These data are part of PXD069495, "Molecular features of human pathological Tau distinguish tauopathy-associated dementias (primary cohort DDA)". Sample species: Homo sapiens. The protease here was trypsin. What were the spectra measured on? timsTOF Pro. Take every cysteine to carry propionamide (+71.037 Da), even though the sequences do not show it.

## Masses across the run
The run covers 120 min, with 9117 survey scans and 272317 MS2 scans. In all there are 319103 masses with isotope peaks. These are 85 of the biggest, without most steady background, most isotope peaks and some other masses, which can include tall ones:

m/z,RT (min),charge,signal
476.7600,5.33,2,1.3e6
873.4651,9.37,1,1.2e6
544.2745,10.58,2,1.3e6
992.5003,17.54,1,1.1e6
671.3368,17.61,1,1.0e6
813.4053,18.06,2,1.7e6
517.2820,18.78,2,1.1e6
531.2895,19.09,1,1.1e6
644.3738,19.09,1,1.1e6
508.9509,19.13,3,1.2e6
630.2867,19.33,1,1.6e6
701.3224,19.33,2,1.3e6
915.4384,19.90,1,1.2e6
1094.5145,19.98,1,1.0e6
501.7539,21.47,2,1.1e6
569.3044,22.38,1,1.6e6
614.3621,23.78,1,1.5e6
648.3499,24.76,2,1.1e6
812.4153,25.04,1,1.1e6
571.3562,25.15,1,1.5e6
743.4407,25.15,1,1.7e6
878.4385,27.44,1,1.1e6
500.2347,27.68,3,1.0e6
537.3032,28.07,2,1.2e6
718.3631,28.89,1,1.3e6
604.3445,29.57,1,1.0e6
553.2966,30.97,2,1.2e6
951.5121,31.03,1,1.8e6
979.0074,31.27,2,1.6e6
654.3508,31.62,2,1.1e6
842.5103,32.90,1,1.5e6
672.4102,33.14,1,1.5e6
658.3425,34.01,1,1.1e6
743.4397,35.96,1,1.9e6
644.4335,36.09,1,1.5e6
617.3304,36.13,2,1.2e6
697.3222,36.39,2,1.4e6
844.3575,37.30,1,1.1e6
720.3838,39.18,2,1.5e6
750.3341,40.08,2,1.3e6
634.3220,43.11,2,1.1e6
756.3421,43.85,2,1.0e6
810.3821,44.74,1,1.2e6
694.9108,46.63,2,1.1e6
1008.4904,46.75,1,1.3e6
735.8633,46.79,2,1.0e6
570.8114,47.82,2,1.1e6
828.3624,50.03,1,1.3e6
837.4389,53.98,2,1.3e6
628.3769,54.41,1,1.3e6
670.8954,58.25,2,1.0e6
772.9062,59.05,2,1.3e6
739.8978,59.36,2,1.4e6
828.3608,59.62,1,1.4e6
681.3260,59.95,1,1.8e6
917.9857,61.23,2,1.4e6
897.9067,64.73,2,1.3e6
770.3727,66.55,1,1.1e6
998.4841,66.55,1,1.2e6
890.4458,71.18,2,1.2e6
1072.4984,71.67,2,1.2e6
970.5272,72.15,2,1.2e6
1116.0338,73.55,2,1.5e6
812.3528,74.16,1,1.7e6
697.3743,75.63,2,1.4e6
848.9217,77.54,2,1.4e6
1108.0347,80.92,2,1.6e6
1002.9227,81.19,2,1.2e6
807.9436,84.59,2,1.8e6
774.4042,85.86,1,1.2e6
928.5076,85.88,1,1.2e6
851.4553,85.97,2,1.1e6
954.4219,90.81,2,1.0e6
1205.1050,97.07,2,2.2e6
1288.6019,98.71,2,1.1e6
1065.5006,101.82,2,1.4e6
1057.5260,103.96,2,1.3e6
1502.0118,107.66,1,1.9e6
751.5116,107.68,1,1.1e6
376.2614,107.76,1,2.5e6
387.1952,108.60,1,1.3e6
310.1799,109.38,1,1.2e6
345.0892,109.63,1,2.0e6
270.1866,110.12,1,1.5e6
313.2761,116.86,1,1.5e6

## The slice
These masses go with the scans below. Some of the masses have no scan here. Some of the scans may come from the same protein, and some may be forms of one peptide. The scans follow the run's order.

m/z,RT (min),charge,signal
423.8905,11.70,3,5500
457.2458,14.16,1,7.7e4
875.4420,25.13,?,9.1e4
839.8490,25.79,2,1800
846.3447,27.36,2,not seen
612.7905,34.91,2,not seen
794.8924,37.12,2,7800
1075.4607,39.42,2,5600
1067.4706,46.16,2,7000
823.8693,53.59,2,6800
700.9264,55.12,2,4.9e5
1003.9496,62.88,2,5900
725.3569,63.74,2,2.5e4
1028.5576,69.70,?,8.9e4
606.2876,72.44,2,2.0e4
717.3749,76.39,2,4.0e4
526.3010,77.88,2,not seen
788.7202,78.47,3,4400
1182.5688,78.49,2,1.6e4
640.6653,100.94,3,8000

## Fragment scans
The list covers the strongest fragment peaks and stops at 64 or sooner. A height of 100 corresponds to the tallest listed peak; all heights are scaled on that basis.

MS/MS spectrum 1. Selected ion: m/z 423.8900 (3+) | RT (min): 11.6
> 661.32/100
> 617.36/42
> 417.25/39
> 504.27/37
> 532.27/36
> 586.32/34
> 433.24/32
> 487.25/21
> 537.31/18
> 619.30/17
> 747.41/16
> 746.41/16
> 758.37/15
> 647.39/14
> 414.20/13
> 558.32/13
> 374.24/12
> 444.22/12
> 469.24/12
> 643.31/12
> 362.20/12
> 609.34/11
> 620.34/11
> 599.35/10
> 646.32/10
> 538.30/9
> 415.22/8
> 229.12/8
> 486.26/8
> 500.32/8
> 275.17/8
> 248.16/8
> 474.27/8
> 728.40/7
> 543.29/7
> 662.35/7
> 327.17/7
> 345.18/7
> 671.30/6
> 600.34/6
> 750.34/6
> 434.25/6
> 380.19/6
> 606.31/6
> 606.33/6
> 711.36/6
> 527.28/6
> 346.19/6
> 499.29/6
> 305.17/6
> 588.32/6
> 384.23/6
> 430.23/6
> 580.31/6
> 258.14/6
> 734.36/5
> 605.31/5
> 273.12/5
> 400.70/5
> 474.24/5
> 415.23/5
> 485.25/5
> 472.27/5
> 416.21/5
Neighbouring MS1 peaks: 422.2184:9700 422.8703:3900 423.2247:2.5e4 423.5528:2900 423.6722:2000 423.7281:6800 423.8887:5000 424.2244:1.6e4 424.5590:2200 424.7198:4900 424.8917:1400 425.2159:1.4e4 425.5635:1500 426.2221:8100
Peak labels: nothing assigned
Leading candidate: SGFSSISVSRSR
Confidence in the match: 0.35
Alternatives: none of these (confidence 0.65)

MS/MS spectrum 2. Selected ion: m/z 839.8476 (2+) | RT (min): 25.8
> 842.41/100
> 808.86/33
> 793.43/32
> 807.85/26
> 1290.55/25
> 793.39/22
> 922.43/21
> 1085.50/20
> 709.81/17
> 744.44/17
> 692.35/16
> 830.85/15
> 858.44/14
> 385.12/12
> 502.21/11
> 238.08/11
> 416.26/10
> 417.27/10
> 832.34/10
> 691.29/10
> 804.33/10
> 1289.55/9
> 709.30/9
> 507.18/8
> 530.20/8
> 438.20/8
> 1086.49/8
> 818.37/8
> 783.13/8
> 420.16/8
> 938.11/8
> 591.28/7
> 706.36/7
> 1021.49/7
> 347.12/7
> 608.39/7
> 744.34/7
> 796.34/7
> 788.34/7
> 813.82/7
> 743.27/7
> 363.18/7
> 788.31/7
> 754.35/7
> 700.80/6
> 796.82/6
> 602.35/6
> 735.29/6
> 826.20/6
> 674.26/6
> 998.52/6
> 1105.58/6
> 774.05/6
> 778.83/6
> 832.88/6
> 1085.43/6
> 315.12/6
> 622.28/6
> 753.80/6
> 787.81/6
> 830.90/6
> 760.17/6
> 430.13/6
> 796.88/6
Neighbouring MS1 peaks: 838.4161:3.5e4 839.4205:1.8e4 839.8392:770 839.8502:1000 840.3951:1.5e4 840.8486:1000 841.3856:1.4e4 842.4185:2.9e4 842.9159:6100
Peak labels: y3 at 416.26, y5 at 692.35, y6 at 793.39, y7 at 922.43, y8 at 1085.50, y10 at 1289.55, y11++ at 709.30, y12++ at 796.34, y7-CH4SO at 858.44, y11-NH3++ at 700.80, y12-NH3++ at 787.81, b4-NH3 at 430.13, b5-CH4SO at 530.20, p-CH4SO++ at 807.85, p-H2O++ at 830.85, y12-NH3++ isotope at 788.31
Leading candidate: SCQGM[+15.9949]YETM[+15.9949]EQLR
Confidence in the match: 0.99
From: TBC1 domain family member 10B (TBC1D10B, Q4KMP7)

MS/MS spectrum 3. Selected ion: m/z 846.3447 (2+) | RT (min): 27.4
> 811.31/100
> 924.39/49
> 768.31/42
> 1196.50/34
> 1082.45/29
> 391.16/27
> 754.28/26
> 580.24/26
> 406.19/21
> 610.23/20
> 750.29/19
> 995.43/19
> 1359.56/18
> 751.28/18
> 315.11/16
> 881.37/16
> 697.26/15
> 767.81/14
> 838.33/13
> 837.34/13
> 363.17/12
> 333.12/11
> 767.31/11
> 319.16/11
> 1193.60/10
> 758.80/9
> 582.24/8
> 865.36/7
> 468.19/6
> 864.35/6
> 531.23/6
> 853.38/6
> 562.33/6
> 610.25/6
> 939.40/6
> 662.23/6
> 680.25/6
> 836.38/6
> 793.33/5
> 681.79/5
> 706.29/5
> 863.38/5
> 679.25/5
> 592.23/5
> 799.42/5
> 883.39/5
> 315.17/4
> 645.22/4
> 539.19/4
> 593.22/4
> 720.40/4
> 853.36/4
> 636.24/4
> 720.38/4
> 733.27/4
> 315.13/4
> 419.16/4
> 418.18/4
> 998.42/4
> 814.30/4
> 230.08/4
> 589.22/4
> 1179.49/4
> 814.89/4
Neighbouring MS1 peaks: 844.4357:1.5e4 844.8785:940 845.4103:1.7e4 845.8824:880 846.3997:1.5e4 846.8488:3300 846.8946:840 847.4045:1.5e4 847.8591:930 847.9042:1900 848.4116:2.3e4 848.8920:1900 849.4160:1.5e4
Peak labels: y3 at 319.16, y4 at 406.19, y5 at 580.24, y6 at 754.28, y7 at 811.31, y8 at 924.39, y9 at 995.43, y10 at 1082.45, y11 at 1196.50, y12 at 1359.56, y13++ at 767.31, b3 at 333.12, b5 at 610.23, b6 at 697.26, b7 at 768.31, b8 at 881.37, y11-NH3 at 1179.49, y13-NH3++ at 758.80, b3-H2O at 315.11, b5-H2O at 592.23, b6-H2O at 679.25, b7-H2O at 750.29, b7-NH3 at 751.28, b8-H2O at 863.38, b8-NH3 at 864.35, p-H2O++ at 837.34, int. SCYN at 539.19, y13++ isotope at 767.81
Leading candidate: ASCYNSALGCCSDGK
Confidence in the match: 0.99
From: Agrin (AGRN, O00468)

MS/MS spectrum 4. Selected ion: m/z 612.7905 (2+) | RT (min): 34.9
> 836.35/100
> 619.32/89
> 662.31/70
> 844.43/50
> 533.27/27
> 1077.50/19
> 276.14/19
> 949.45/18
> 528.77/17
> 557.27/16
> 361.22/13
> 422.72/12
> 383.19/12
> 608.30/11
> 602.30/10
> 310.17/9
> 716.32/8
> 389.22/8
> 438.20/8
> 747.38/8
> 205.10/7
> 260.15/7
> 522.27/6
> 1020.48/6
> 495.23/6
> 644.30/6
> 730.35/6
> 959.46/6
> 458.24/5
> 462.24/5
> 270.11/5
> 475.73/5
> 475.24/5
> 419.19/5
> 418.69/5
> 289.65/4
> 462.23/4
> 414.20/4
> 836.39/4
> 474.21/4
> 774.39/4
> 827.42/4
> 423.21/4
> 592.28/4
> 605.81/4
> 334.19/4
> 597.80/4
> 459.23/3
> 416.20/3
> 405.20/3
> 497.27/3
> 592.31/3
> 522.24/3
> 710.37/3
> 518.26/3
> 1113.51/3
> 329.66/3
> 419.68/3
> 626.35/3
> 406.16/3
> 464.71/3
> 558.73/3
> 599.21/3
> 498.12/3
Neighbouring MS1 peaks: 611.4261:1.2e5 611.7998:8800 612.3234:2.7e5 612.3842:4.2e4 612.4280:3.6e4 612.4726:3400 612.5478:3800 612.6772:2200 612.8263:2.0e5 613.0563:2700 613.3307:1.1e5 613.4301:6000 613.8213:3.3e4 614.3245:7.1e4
Peak labels: y4 at 462.23, y5 at 533.27, y6 at 662.31, y7 at 836.35, y7++ at 418.69, y8 at 949.45, y9 at 1020.48, y10 at 1077.50, b2 at 205.10, b3 at 276.14, b4 at 389.22, y6-H2O at 644.30, a4 at 361.22, int. GALC at 416.20, y7++ isotope at 419.19
Leading candidate: FGALCEAETGR
Confidence in the match: 0.99
From: Agrin (AGRN, O00468)

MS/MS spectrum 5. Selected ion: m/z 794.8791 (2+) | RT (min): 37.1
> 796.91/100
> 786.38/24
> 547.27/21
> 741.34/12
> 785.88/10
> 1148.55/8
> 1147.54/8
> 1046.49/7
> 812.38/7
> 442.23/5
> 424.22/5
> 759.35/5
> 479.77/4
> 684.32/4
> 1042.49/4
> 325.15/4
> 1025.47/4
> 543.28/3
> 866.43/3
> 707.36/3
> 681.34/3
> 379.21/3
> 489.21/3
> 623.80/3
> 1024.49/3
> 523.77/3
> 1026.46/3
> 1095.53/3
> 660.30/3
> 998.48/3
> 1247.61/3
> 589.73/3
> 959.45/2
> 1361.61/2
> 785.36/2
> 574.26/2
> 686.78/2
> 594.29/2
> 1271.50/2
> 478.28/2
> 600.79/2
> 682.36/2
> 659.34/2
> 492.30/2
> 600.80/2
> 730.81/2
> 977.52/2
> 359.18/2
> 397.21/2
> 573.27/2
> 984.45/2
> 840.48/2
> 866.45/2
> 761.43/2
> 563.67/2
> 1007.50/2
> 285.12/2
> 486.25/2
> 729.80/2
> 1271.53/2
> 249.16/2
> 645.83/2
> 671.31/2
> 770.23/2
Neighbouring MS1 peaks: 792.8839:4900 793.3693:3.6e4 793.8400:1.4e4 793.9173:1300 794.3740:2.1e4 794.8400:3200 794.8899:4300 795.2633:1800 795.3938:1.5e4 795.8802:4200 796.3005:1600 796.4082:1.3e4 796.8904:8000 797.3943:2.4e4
Peak labels: y4 at 547.27, y5 at 684.32, y6 at 741.34, y7 at 812.38, y8 at 959.45, y9 at 1046.49, y10 at 1147.54, y10++ at 574.26, y11++ at 623.80, y12 at 1361.61, b4 at 442.23, b5 at 543.28, b10 at 1042.49, b3-H2O at 325.15, b4-H2O at 424.22, b7-H2O at 759.35, b10-H2O at 1024.49, b10-NH3 at 1025.47, p-H2O++ at 785.88, p-NH3++ at 786.38, y10 isotope at 1148.55
Leading candidate: QVDVTSFAGHPCTR
Confidence in the match: 0.99
From: Agrin (AGRN, O00468)

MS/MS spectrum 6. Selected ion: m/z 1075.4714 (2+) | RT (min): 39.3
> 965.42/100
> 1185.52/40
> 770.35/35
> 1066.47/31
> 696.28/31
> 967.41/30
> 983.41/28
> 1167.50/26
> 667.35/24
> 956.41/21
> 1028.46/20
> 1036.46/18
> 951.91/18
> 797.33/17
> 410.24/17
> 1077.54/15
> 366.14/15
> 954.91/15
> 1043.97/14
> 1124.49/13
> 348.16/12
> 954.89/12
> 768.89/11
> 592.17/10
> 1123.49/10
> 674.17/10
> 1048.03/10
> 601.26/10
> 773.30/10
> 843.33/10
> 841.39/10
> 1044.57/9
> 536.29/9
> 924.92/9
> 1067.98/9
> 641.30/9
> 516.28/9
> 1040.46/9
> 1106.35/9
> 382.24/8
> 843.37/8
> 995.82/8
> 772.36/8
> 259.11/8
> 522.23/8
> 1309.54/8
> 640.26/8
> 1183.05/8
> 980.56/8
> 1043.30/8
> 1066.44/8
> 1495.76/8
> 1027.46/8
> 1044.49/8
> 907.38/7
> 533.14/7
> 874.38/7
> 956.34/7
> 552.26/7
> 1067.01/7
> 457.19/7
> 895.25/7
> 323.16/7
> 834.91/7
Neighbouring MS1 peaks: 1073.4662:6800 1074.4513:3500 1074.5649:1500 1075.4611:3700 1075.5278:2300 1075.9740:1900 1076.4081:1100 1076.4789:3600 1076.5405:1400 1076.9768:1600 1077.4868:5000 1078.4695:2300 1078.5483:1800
Peak labels: y4 at 522.23, y5 at 696.28, y6 at 797.33, y8 at 965.42, y9 at 1036.46, y10 at 1123.49, y12 at 1309.54, y18++ at 954.89, y19++ at 983.41, b5 at 410.24, b7 at 641.30, b8 at 770.35, b9 at 841.39, b10 at 956.41, b11 at 1027.46, b13 at 1185.52, b13-H2O at 1167.50, p-H2O++ at 1066.47, y10 isotope at 1124.49
Leading candidate: ALGPAGCEADASAPATCAEM[+15.9949]R
Confidence in the match: 0.99
From: Agrin (AGRN, O00468)

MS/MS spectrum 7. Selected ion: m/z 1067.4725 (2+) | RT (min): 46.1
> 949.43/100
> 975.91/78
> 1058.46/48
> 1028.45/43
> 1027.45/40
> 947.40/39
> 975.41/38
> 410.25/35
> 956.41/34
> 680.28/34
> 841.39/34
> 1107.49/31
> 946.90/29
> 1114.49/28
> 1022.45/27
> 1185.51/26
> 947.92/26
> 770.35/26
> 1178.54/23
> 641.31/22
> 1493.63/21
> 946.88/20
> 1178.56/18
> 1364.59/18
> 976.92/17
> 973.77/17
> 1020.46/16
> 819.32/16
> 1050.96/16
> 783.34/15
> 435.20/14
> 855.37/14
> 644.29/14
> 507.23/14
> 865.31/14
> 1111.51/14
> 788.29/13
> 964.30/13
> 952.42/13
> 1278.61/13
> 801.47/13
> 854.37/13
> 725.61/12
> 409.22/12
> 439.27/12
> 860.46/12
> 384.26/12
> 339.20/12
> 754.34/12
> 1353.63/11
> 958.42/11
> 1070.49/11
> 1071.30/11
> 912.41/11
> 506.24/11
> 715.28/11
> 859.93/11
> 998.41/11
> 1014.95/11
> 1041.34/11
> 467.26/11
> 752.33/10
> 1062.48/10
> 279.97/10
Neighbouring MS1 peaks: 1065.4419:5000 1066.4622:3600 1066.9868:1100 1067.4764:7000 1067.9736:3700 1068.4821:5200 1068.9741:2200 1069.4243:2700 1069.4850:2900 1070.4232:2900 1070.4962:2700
Relative to scan 6, this peptide measures about 16.00 Da lighter. Recurring here: that scan's b5, b7, b8, b9, b10, b11 and b13. Shifted by that mass: scan 6's y4 to 506.24, y5 to 680.28, y8 to 949.43, y9 to 1020.46, y10 to 1107.49.
Peak labels: y3 at 435.20, y4 at 506.24, y5 at 680.28, y8 at 949.43, y9 at 1020.46, y10 at 1107.49, y11 at 1178.54, y13 at 1364.59, y14 at 1493.63, y18++ at 946.90, y19++ at 975.41, b4 at 339.20, b5 at 410.25, b6 at 467.26, b7 at 641.31, b8 at 770.35, b9 at 841.39, b10 at 956.41, b11 at 1027.45, b12 at 1114.49, b13 at 1185.51, b15 at 1353.63, b8-H2O at 752.33, a6 at 439.27, p-H2O++ at 1058.46, y18++ isotope at 947.40, y19++ isotope at 975.91, b11 isotope at 1028.45
Leading candidate: ALGPAGCEADASAPATCAEMR
Confidence in the match: 0.99
From: Agrin (AGRN, O00468)

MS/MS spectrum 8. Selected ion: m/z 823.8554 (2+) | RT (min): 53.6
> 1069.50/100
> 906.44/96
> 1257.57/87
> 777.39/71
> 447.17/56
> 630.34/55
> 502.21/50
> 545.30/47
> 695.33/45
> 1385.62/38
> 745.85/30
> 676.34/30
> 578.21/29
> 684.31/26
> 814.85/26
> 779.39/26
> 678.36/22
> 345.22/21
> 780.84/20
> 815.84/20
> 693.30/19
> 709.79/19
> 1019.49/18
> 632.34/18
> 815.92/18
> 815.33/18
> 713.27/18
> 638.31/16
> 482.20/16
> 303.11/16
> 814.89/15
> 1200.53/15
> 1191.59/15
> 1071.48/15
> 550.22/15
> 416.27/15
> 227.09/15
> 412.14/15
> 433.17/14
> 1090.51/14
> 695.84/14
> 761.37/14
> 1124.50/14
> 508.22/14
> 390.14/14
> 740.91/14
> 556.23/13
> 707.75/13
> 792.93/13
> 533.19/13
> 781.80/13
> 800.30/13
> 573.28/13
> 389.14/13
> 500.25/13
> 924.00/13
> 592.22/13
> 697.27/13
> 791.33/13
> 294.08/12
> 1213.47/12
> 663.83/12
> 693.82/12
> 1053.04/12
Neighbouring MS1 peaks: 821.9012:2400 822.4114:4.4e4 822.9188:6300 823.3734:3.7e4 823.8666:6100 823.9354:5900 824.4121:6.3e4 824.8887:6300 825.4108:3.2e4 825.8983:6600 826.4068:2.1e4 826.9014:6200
Relative to scan 2, this peptide measures about 31.98 Da lighter. Recurring here: scan 2's y3. Shifted by that mass, divided by the ion's charge: scan 2's y10 to 1257.57, y11++ to 693.30.
Peak labels: y3 at 416.27, y4 at 545.30, y5 at 676.34, y6 at 777.39, y7 at 906.44, y8 at 1069.50, y9 at 1200.53, y10 at 1257.57, y11 at 1385.62, y11++ at 693.30, b3 at 390.14, b4 at 447.17, b5 at 578.21, y11-H2O++ at 684.31, p-H2O++ at 814.85, p-NH3++ at 815.33, int. CQ at 303.11, p-NH3++ isotope at 815.84
Leading candidate: SCQGMYETMEQLR
Confidence in the match: 0.99
From: TBC1 domain family member 10B (TBC1D10B, Q4KMP7)

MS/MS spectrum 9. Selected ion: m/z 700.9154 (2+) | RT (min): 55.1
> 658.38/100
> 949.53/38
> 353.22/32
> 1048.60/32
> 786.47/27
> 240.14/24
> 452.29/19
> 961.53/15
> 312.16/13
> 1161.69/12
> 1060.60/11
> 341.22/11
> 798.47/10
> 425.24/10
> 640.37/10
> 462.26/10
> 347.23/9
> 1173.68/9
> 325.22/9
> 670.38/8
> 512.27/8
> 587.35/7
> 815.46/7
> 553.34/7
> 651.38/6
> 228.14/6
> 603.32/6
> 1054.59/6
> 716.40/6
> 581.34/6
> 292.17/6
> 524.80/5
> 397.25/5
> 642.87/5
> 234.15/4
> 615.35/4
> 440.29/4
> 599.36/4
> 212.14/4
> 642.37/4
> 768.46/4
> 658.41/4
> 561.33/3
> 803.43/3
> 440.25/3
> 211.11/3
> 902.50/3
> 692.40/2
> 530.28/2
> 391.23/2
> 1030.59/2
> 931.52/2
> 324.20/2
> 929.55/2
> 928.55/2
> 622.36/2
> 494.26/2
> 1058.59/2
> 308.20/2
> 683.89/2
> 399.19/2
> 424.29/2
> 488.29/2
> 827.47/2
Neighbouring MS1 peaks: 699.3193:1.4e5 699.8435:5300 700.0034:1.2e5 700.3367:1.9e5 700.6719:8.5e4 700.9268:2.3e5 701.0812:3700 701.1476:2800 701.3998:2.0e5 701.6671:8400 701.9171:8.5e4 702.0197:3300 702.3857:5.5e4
Peak labels: y2 at 234.15, y3 at 347.23, y4 at 462.26, y5 at 561.33, y9 at 1060.60, y10 at 1173.68, y10++ at 587.35, y11++ at 651.38, b2 at 228.14, b3 at 341.22, b9 at 1054.59, y11-H2O++ at 642.37, y11-NH3++ at 642.87, b2-NH3 at 211.11, b3-NH3 at 324.20, p-NH3++ at 692.40
Leading candidate: VQIQN[+0.9840]KKVDISK
Confidence in the match: 0.60
Alternatives: VQIQ[+0.9840]NKKVDISK (confidence 0.35)
From: Microtubule-associated protein 4 (MAP4, P27816)

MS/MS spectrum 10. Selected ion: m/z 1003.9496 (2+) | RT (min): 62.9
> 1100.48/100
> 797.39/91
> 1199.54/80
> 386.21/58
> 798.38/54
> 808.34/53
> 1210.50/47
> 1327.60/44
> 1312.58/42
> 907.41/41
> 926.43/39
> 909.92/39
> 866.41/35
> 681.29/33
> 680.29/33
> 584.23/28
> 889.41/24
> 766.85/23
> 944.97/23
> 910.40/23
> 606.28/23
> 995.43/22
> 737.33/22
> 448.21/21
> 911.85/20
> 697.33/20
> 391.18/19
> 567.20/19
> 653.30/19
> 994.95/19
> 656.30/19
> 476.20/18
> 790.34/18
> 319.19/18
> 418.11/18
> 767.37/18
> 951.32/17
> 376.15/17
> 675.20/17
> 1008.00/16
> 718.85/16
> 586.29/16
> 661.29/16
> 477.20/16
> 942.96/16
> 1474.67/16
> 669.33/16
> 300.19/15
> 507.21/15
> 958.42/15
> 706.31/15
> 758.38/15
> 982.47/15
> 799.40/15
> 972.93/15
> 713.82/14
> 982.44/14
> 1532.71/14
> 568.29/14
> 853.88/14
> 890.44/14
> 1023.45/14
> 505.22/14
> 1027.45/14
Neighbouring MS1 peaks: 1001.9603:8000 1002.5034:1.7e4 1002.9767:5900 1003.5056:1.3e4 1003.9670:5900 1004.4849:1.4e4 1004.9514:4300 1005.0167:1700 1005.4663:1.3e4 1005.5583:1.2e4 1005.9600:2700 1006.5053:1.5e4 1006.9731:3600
Peak labels: y4 at 386.21, y6 at 586.29, y8 at 797.39, y9 at 926.43, y10 at 1100.48, y11 at 1199.54, y13 at 1327.60, y14 at 1474.67, y17++ at 909.92, b4 at 476.20, b6 at 680.29, b8 at 808.34, b9 at 907.41, b11 at 1210.50, y6-H2O at 568.29, b8-H2O at 790.34, b9-H2O at 889.41, p-H2O++ at 994.95, p-NH3++ at 995.43
Leading candidate: GMLCGFGAVCEPNAEGPGR
Confidence in the match: 0.99
From: Agrin (AGRN, O00468)

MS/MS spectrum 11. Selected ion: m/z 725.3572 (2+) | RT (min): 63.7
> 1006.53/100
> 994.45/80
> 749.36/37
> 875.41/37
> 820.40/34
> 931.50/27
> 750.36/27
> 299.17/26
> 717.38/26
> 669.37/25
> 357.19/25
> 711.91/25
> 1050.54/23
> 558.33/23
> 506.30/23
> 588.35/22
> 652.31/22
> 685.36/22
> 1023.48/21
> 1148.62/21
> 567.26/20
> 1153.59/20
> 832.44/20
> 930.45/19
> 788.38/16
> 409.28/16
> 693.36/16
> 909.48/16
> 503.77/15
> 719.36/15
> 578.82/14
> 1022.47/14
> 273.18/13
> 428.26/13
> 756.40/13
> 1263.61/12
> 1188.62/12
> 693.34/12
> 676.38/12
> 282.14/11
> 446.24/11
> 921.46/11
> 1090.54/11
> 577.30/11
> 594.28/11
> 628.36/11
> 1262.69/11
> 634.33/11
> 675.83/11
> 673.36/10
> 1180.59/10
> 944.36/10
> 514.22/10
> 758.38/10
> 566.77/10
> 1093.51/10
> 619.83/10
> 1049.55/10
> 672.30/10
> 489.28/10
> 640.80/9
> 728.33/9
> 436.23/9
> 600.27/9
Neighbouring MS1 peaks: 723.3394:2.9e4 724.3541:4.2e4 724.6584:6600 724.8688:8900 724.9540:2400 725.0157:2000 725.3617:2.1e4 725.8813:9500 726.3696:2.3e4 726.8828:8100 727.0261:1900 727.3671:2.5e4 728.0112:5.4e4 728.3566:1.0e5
Peak labels: y7 at 749.36, y8 at 820.40, y9 at 994.45, y10 at 1093.51, y12 at 1263.61, b3 at 357.19, b7 at 758.38, y8-CH4SO at 756.40, y9-CH4SO at 930.45, p-CH4SO++ at 693.36
Leading candidate: WGLVCAGLADM[+15.9949]AR
Confidence in the match: 0.99
From: Mitochondrial pyruvate carrier 2 (MPC2, O95563)

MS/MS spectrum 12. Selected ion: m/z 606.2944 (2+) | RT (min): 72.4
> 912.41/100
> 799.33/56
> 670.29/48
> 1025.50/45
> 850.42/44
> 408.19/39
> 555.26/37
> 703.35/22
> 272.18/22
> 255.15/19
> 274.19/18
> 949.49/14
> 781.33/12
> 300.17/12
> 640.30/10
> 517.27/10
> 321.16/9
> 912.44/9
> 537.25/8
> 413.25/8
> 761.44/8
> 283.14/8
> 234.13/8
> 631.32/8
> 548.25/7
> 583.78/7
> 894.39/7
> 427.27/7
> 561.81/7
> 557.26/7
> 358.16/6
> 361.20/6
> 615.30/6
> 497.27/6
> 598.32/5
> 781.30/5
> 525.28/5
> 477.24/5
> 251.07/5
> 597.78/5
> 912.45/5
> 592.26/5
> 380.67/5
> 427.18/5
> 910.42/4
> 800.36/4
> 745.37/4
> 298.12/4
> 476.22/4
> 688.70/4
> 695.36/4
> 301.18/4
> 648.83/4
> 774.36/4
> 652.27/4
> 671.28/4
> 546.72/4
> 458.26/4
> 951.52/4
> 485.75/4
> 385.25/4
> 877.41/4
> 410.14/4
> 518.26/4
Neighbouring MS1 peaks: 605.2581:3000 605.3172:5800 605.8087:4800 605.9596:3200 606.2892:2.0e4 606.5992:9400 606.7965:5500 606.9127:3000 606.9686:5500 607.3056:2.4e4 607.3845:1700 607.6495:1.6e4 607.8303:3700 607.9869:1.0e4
Peak labels: y2 at 321.16, y3 at 408.19, y4 at 555.26, y5 at 670.29, y6 at 799.33, y7 at 912.41, y8 at 1025.50, b2 at 300.17, b3 at 413.25, y4-H2O at 537.25, y5-H2O at 652.27, y6-H2O at 781.33, y7-H2O at 894.39, a2 at 272.18, a3 at 385.25, p-NH3++ at 597.78, int. LED at 358.16
Leading candidate: WLLEDFSCK
Confidence in the match: 0.99
From: Prosaposin receptor GPR37 (GPR37, O15354)

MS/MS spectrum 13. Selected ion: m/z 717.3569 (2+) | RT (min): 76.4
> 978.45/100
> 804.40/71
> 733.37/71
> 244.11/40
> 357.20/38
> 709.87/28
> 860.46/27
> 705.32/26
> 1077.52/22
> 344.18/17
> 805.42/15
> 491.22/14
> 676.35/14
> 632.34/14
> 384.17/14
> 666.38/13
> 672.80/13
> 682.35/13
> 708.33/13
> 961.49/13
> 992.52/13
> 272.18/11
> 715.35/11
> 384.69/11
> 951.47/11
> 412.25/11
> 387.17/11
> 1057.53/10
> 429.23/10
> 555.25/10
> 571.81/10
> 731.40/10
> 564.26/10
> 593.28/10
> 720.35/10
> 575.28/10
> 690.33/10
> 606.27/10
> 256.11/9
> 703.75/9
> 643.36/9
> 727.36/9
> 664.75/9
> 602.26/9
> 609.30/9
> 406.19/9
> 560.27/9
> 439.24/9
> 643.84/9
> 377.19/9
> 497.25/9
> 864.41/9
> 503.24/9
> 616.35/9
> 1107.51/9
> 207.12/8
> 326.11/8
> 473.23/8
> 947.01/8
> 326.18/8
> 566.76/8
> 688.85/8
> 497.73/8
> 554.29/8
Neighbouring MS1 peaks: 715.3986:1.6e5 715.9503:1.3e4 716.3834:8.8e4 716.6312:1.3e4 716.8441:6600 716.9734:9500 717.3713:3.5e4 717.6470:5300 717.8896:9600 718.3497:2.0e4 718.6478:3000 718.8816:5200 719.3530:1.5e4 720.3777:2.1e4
Compared with scan 11, this peptide measures about 16.00 Da lighter. The peaks in common include scan 11's b3. Shifted by that mass: scan 11's y7 to 733.37, y8 to 804.40, y9 to 978.45, y10 to 1077.52.
Peak labels: y3 at 377.19, y6 at 676.35, y7 at 733.37, y8 at 804.40, y9 at 978.45, y10 at 1077.52, b2 at 244.11, b3 at 357.20, y7-H2O at 715.35
Leading candidate: WGLVCAGLADMAR
Confidence in the match: 0.99
From: Mitochondrial pyruvate carrier 2 (MPC2, O95563)

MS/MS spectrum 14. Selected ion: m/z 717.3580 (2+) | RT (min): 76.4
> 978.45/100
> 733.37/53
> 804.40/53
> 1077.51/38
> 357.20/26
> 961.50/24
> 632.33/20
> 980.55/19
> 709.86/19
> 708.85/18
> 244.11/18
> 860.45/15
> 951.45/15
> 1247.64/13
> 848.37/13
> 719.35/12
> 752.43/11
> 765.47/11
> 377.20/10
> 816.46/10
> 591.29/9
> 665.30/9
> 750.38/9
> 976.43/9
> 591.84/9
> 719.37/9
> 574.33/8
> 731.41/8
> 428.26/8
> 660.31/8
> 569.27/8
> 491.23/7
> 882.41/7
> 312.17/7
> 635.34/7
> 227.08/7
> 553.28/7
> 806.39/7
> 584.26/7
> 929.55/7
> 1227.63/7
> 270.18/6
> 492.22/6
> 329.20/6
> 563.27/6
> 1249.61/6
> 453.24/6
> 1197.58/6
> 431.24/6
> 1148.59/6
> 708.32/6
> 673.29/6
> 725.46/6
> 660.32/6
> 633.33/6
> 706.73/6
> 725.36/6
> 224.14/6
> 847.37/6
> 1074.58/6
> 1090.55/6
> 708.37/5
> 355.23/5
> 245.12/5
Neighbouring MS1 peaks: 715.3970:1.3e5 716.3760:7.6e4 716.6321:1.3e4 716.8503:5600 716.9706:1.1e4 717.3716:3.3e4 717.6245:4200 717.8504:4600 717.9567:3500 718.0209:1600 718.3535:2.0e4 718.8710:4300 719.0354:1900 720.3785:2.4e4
The same precursor as scan 13 and at about the same time. Shared peaks include scan 13's b2, b3, y3, y7, y8, y9 and y10.
Peak labels: y3 at 377.20, y4 at 492.22, y5 at 563.27, y7 at 733.37, y8 at 804.40, y9 at 978.45, y10 at 1077.51, y12 at 1247.64, b2 at 244.11, b3 at 357.20, a3 at 329.20, p-NH3++ at 708.85, int. GLV at 270.18
Leading candidate: WGLVCAGLADMAR
Confidence in the match: 0.99
From: Mitochondrial pyruvate carrier 2 (MPC2, O95563)

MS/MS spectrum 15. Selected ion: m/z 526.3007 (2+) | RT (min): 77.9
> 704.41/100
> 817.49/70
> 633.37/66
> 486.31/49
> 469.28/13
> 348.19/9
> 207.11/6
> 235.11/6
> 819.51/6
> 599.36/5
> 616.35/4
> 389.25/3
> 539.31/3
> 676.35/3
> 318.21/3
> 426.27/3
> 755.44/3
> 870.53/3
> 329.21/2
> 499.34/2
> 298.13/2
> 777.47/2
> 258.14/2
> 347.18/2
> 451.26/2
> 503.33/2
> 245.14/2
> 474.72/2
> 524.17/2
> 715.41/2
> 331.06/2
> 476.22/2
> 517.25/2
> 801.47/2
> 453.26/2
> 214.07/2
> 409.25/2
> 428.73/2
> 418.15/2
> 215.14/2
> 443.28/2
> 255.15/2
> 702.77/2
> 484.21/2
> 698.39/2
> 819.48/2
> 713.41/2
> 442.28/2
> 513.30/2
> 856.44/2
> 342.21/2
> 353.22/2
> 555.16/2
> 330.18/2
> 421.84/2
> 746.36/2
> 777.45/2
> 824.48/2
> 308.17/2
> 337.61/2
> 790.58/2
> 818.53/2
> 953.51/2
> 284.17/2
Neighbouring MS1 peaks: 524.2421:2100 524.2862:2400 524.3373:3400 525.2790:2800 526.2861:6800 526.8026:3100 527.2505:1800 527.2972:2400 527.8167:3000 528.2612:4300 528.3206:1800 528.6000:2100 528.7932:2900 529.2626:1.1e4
Peak labels: y3 at 389.25, y4 at 486.31, y5 at 633.37, y6 at 704.41, y7 at 817.49, y7++ at 409.25, b3 at 348.19, y4-NH3 at 469.28, y5-NH3 at 616.35, b3-H2O at 330.18, a2 at 207.11
Leading candidate: SFLAFPTLR
Confidence in the match: 0.99
From: Agrin (AGRN, O00468)

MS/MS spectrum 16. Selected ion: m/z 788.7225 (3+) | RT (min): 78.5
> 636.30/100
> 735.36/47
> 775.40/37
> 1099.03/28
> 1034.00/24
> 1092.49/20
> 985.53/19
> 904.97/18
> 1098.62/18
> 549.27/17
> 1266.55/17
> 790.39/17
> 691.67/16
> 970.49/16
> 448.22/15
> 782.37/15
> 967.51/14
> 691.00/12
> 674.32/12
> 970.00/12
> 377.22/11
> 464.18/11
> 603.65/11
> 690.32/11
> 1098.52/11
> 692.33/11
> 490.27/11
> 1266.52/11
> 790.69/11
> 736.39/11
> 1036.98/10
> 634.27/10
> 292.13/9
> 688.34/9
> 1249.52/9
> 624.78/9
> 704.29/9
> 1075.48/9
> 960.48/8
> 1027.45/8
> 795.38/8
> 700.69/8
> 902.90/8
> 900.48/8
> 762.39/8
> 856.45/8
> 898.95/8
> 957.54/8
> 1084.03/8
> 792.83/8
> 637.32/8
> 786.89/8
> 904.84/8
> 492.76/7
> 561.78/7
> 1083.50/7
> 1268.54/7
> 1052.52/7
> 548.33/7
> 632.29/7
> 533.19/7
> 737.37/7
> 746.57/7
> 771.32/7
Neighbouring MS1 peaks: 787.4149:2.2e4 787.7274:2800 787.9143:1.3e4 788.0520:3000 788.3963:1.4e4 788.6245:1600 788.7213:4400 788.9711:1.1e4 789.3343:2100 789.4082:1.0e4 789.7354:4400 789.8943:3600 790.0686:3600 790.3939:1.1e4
Peak labels: y4 at 448.22, y5 at 549.27, y6 at 636.30, y7 at 735.36, y10 at 1092.49, y11 at 1266.55, y12++ at 690.32, y14++ at 795.38, y20++ at 1083.50, b8 at 775.40, b10 at 985.53, b11 at 1098.62, y10-NH3 at 1075.48, y11-NH3 at 1249.52, y14-NH3++ at 786.89, b10-H2O at 967.51, a10 at 957.54
Leading candidate: VVISGFGDPLICDNQVSTGDTR
Confidence in the match: 0.90
From: Agrin (AGRN, O00468)

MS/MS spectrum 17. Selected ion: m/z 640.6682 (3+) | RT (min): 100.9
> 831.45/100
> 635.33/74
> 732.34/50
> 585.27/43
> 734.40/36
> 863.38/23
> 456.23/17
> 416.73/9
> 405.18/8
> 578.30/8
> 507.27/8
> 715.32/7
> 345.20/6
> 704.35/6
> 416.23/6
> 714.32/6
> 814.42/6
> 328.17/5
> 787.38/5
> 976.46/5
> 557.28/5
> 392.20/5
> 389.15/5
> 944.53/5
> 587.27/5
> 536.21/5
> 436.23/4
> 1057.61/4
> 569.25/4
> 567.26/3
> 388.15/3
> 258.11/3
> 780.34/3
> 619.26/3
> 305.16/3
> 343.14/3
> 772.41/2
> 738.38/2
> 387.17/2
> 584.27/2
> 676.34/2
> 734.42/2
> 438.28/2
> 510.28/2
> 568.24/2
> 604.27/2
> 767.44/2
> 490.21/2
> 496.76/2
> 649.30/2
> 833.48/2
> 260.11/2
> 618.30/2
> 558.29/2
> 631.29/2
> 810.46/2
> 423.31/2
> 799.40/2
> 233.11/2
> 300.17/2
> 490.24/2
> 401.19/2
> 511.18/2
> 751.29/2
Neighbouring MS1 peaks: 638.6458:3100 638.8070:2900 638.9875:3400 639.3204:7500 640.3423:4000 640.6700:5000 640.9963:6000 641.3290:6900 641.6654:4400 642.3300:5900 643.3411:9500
Peak labels: y5++ at 328.17, b7 at 831.45, b7++ at 416.23, b8 at 944.53, b7-NH3 at 814.42, int. FMI at 392.20
Leading candidate: [-17.0265]-QFMISKLLSSFMFTEK
Confidence in the match: 0.60
Alternatives: none of these (confidence 0.40)
From: Protein phosphatase 2C-like domain-containing protein 1 (PP2D1, A8MPX8), if the peptide is right

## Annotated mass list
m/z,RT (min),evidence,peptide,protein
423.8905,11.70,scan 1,SGFSSISVSRSR (only a guess),-
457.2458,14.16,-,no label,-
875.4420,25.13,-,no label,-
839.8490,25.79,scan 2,SCQGM[+15.9949]YETM[+15.9949]EQLR,TBC1D10B
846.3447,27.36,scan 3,ASCYNSALGCCSDGK,AGRN
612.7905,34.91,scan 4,FGALCEAETGR,AGRN
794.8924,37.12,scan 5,QVDVTSFAGHPCTR,AGRN
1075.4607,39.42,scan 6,ALGPAGCEADASAPATCAEM[+15.9949]R,AGRN
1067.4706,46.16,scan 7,ALGPAGCEADASAPATCAEMR,AGRN
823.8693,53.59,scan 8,SCQGMYETMEQLR,TBC1D10B
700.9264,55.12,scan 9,VQIQN[+0.9840]KKVDISK (site uncertain),MAP4
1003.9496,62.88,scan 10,GMLCGFGAVCEPNAEGPGR,AGRN
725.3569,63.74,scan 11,WGLVCAGLADM[+15.9949]AR,MPC2
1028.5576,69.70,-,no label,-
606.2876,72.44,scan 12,WLLEDFSCK,GPR37
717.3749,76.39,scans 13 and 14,WGLVCAGLADMAR,MPC2
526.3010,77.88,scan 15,SFLAFPTLR,AGRN
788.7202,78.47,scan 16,VVISGFGDPLICDNQVSTGDTR,AGRN
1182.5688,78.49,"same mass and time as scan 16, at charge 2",VVISGFGDPLICDNQVSTGDTR,AGRN
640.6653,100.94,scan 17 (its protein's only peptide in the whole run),[-17.0265]-QFMISKLLSSFMFTEK (uncertain),"PP2D1, if the peptide is right (rests on one peptide)"

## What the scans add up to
- Scans 3, 4, 5, 6, 7, 10, 15 and 16: 7 peptides of Agrin (AGRN, O00468). These scans cover residues 92-113, 174-192, 542-552, 885-905, 1103-1117, 1381-1389 and 1811-1824 of its 2068 residues.